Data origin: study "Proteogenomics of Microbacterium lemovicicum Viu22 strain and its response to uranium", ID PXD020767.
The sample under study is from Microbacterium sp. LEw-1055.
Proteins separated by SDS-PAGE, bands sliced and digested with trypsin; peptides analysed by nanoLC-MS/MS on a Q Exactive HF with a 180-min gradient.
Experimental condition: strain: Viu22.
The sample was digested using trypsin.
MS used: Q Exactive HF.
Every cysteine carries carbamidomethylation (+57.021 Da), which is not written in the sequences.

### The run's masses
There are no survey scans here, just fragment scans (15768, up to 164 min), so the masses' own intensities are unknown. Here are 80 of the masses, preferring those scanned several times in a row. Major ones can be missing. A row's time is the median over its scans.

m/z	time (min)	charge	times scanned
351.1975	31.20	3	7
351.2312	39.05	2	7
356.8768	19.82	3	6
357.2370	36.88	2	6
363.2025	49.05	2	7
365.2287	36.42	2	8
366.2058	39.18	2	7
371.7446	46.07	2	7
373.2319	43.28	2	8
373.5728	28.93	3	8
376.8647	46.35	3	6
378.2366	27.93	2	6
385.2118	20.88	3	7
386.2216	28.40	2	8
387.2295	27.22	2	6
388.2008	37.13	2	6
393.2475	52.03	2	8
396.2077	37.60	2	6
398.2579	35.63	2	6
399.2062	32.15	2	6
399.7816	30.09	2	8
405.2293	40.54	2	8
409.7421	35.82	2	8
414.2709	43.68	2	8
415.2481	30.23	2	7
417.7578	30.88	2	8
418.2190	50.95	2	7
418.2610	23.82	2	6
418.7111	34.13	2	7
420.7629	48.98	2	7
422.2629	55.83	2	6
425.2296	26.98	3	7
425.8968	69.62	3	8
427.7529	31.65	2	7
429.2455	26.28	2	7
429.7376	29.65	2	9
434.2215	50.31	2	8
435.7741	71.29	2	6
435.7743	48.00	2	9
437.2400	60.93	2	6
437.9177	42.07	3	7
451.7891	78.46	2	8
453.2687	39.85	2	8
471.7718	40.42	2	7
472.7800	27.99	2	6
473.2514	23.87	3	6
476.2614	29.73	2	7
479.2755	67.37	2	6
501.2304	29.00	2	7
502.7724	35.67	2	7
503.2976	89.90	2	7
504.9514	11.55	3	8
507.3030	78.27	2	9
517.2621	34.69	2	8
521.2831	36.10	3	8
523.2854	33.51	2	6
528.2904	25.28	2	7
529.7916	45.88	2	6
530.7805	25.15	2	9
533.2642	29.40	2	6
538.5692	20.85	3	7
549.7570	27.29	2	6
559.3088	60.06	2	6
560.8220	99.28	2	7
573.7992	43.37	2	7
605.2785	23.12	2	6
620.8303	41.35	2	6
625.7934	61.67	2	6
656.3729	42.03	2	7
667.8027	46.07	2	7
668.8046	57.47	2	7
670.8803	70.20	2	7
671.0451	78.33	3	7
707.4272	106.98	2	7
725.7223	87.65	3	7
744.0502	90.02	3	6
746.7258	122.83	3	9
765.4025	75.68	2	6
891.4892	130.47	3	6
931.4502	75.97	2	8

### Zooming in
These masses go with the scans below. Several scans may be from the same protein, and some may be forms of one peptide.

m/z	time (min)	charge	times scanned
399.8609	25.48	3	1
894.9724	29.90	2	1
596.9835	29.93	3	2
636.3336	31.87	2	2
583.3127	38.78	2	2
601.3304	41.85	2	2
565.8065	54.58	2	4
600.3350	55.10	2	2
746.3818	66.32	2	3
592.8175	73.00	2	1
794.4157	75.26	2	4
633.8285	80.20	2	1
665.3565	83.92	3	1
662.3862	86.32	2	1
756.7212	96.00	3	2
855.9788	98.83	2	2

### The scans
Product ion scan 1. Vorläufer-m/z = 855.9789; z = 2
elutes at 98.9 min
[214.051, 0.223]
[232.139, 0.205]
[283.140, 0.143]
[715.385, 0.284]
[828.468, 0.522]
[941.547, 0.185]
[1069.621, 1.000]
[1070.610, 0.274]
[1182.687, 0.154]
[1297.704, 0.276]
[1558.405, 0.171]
First choice: AATGLDLGAIIQGQAVGR (fairly confident)
Ion assignments:
232.139,y(2)
283.140,b(4)-H2O
715.385,y(7)
828.468,y(8)
941.547,y(9)
1069.621,y(11)
1182.687,y(12)
1297.704,y(13)

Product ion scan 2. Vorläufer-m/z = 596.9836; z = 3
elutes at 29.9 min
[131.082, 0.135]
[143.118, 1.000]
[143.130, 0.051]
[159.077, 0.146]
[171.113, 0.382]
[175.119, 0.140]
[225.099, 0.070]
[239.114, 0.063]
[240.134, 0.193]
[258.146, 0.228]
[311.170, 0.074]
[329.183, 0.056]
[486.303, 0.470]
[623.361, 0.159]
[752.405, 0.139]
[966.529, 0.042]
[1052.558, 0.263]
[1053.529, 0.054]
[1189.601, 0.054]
First choice: AVSAVATHSNVEHPLTR (confident)
Ion assignments:
131.082,int SA-CO
143.118,a(2)
159.077,int SA
171.113,b(2)
175.119,y(1)
225.099,int HS
239.114,int TH
240.134,b(3)-H2O
258.146,b(3)
311.170,b(4)-H2O
329.183,b(4)
486.303,y(4)
623.361,y(5)
752.405,y(6)
1052.558,y(9)
1189.601,y(10)

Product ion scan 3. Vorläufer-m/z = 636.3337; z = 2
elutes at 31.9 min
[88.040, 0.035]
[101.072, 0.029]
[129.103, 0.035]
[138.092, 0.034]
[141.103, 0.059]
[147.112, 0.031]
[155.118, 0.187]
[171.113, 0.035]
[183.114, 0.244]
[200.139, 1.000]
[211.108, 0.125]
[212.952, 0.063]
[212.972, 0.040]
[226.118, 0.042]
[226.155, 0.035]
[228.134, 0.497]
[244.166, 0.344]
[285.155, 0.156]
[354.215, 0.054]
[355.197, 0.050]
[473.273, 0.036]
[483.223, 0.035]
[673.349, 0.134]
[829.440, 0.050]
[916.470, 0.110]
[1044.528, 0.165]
First choice: NLGASGVEATQPK (confident)
Ion assignments:
101.072,Q immonium
129.103,y(1)-H2O
147.112,y(1)
171.113,int LG
200.139,a(2)
211.108,b(2)-NH3
226.118,int QP
226.155,y(2)-H2O
228.134,b(2)
244.166,y(2)
285.155,b(3)
354.215,y(3)-H2O
355.197,y(3)-NH3
473.273,y(4)
483.223,b(6)-NH3
673.349,y(6)
829.440,y(8)
916.470,y(9)
1044.528,y(11)

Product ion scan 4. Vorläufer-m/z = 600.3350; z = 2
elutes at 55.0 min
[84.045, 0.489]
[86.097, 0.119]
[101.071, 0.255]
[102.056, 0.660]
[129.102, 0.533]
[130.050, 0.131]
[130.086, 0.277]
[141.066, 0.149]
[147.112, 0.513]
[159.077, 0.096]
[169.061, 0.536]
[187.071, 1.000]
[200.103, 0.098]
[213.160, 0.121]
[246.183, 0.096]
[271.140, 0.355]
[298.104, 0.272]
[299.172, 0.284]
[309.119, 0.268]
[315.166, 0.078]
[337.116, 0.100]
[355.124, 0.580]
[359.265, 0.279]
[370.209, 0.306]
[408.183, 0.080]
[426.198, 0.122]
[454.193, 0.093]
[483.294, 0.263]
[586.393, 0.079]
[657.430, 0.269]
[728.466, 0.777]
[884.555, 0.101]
First choice: EGEGVAAQVLVK (confident)
Ion assignments:
84.045,E-H2O immonium
86.097,L/I immonium
101.071,Q immonium
102.056,a(1)
129.102,y(1)-H2O
130.086,y(1)-NH3
147.112,y(1)
159.077,a(2)
169.061,b(2)-H2O
187.071,b(2)
200.103,int AQ
213.160,int VL
246.183,y(2)
271.140,int AAQ
298.104,b(3)-H2O
299.172,int AQV
355.124,b(4)-H2O
359.265,y(3)
370.209,int VAAQ
454.193,b(5)-H2O
586.393,y(5)
657.430,y(6)
728.466,y(7)
884.555,y(9)

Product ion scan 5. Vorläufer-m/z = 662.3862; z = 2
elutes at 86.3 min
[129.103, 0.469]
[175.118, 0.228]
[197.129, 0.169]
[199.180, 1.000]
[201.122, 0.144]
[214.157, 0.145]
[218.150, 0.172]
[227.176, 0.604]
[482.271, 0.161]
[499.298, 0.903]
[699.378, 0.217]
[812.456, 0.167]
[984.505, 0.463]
First choice: LLLGDLAEPQVR (confident)
Ion assignments:
175.118,y(1)
199.180,a(2)
227.176,b(2)
482.271,y(4)-NH3
499.298,y(4)
699.378,y(6)
812.456,y(7)
984.505,y(9)

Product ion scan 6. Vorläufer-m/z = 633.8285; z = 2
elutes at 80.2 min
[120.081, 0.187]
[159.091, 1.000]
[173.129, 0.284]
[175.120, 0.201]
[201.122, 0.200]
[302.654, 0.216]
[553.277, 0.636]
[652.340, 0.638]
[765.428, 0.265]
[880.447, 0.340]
First choice: VTWDLVYQSR (confident)
Ion assignments:
159.091,W immonium
173.129,a(2)
175.120,y(1)
201.122,b(2)
553.277,y(4)
652.340,y(5)
765.428,y(6)
880.447,y(7)

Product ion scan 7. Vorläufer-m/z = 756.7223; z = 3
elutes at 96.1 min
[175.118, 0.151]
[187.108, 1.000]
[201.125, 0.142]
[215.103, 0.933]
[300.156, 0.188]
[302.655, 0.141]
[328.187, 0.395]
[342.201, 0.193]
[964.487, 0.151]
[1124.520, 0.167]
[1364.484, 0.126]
First choice: DVLIDIAYAGICHSDIHTVR (fairly confident)
Ion assignments:
175.118,y(1)
187.108,a(2)
215.103,b(2)
300.156,int DIA
328.187,b(3)
342.201,int LID
964.487,y(8)
1124.520,y(9)

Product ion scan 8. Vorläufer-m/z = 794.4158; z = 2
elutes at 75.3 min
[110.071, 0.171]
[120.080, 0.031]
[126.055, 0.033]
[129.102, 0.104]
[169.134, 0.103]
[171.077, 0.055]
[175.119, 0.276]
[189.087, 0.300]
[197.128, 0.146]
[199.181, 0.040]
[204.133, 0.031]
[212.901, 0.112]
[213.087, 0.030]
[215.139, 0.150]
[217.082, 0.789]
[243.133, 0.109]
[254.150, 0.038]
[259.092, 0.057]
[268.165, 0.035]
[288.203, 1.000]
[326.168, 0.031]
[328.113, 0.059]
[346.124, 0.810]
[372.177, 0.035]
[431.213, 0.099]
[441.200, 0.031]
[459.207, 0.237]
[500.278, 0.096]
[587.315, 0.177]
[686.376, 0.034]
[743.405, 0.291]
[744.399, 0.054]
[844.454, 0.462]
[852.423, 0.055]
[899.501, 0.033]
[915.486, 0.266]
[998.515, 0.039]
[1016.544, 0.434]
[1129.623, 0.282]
First choice: SEEILTATGVSPDLR (confident)
Ion assignments:
175.119,y(1)
189.087,a(2)
197.128,int LT-H2O
213.087,int PD
215.139,int LT
217.082,b(2)
243.133,int EI
259.092,int EE
288.203,y(2)
326.168,int PDL
328.113,b(3)-H2O
346.124,b(3)
372.177,int EEI
431.213,a(4)
441.200,b(4)-H2O
459.207,b(4)
500.278,y(4)
587.315,y(5)
743.405,y(7)
844.454,y(8)
915.486,y(9)
1016.544,y(10)
1129.623,y(11)

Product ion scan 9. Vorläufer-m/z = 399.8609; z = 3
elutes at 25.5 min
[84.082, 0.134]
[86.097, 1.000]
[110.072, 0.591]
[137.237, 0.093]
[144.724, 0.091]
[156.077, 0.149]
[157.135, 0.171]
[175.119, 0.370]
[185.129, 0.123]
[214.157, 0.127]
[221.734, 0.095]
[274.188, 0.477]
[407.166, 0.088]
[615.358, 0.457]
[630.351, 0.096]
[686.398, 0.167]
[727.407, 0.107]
First choice: M(ox)ADHPNIEVR (fairly confident)
Ion assignments:
86.097,L/I immonium
110.072,H immonium
175.119,y(1)
274.188,y(2)
407.166,b(4)-CH4SO
630.351,y(5)
727.407,y(6)

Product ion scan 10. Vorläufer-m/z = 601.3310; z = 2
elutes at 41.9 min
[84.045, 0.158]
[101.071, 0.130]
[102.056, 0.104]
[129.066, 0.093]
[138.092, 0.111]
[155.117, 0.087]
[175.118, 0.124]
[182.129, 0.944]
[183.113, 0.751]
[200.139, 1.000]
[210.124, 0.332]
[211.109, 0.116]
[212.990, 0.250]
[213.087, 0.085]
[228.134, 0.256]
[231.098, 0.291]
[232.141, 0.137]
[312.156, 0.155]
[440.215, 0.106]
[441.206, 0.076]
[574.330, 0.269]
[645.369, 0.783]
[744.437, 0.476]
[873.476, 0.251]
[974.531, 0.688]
First choice: QVTEVATQIGR (confident)
Ion assignments:
84.045,E-H2O immonium
101.071,a(1)
102.056,E immonium
175.118,y(1)
200.139,a(2)
210.124,b(2)-H2O
211.109,b(2)-NH3
213.087,int TE-H2O
228.134,b(2)
231.098,int TE
232.141,y(2)
312.156,b(3)-NH3
440.215,b(4)-H2O
574.330,y(5)
645.369,y(6)
744.437,y(7)
873.476,y(8)
974.531,y(9)

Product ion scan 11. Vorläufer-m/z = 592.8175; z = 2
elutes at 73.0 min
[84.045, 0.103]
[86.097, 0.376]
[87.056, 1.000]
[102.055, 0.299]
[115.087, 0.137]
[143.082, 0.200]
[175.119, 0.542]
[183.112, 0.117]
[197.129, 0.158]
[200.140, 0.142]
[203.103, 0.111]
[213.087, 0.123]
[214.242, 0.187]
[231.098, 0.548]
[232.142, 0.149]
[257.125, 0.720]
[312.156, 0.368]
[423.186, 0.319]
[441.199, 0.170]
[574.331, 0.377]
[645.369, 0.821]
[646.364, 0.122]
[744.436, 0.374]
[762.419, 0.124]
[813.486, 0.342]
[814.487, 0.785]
Relative to scan 10, the neutral mass is about 17.03 Da lighter. The peaks in common include that scan's y(1), y(2), y(5), y(6) and y(7).
First choice: (pyro)-QVTEVATQIGR (confident)
Ion assignments:
84.045,a(1)
86.097,L/I immonium
102.055,E immonium
175.119,y(1)
183.112,a(2)
203.103,int TE-CO
213.087,int TE-H2O
231.098,int TE
232.142,y(2)
312.156,b(3)
423.186,b(4)-H2O
441.199,b(4)
574.331,y(5)
645.369,y(6)
744.436,y(7)

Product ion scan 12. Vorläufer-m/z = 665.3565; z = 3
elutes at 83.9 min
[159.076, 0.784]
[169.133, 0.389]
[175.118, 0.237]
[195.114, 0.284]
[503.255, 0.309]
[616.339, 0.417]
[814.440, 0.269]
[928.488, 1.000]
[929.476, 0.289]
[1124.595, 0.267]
First choice: SALDTLTAPPVGGPTLAQER (fairly confident)
Ion assignments:
159.076,b(2)
175.118,y(1)
195.114,int PP
503.255,y(4)
616.339,y(5)
814.440,y(7)
928.488,y(9)
1124.595,y(11)

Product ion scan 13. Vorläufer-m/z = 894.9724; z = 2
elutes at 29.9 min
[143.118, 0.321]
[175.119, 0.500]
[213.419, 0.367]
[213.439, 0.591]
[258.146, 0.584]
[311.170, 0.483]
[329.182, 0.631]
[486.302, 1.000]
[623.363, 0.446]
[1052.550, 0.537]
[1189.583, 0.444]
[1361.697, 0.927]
The same neutral mass as scan 2, at another charge and at about the same time. The peaks in common include scan 2's b(3), b(4), y(1), y(4), y(5) and y(9).
First choice: AVSAVATHSNVEHPLTR (fairly confident)
Ion assignments:
143.118,a(2)
175.119,y(1)
258.146,b(3)
311.170,b(4)-H2O
329.182,b(4)
486.302,y(4)
623.363,y(5)
1052.550,y(9)
1361.697,y(12)

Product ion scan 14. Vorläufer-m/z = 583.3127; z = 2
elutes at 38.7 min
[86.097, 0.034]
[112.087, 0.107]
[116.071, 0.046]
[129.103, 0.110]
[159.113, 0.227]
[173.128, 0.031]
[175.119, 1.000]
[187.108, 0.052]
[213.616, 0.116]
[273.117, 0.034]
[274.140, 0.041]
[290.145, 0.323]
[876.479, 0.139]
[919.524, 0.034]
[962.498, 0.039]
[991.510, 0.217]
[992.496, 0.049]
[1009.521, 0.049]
First choice: RLGERLLDR with a potassium ion in place of a proton (+37.956 Da) (unlocalised) (tentative)
Ion assignments:
86.097,L/I immonium
112.087,R-NH3 immonium
175.119,y(1)
273.117,y(2)-NH3
290.145,y(2)
876.479,b(7)
991.510,b(8)
992.496,y(8)-NH3
1009.521,y(8)

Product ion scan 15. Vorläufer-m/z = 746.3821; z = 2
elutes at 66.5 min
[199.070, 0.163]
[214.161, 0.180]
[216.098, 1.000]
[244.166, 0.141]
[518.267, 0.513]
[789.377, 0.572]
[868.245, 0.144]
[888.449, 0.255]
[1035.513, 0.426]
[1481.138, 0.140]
First choice: TNLQFVGVDAGAGSR (fairly confident)
Ion assignments:
199.070,b(2)-NH3
216.098,b(2)
518.267,y(6)
789.377,y(9)
888.449,y(10)
1035.513,y(11)

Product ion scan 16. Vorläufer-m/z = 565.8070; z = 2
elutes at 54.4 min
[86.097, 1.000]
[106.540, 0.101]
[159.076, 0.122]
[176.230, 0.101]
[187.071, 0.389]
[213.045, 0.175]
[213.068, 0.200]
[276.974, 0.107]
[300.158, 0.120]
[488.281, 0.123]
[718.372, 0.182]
First choice: DALLTEGVAGGK (fairly confident)
Ion assignments:
86.097,L/I immonium
159.076,a(2)
187.071,b(2)
300.158,b(3)
488.281,y(6)
718.372,y(8)

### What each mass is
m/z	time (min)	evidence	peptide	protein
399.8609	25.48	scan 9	M(ox)ADHPNIEVR	-
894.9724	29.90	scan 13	AVSAVATHSNVEHPLTR	-
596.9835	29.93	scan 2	AVSAVATHSNVEHPLTR	-
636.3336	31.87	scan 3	NLGASGVEATQPK	-
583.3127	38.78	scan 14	RLGERLLDR + a potassium ion in place of a proton (+37.956 Da) (site open) (only a guess)	a variant or close relative of NDP-hexose 4-ketoreductase (A0A147EZZ6), if the peptide is right
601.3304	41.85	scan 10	QVTEVATQIGR	-
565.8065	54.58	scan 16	DALLTEGVAGGK	-
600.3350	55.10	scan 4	EGEGVAAQVLVK	NDP-hexose 4-ketoreductase (A0A147EZZ6)
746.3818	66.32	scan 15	TNLQFVGVDAGAGSR	-
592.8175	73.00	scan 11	(pyro)-QVTEVATQIGR	-
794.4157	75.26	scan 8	SEEILTATGVSPDLR	-
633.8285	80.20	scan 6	VTWDLVYQSR	-
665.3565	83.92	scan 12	SALDTLTAPPVGGPTLAQER	-
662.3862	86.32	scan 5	LLLGDLAEPQVR	-
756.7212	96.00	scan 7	DVLIDIAYAGICHSDIHTVR	-
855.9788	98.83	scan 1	AATGLDLGAIIQGQAVGR	-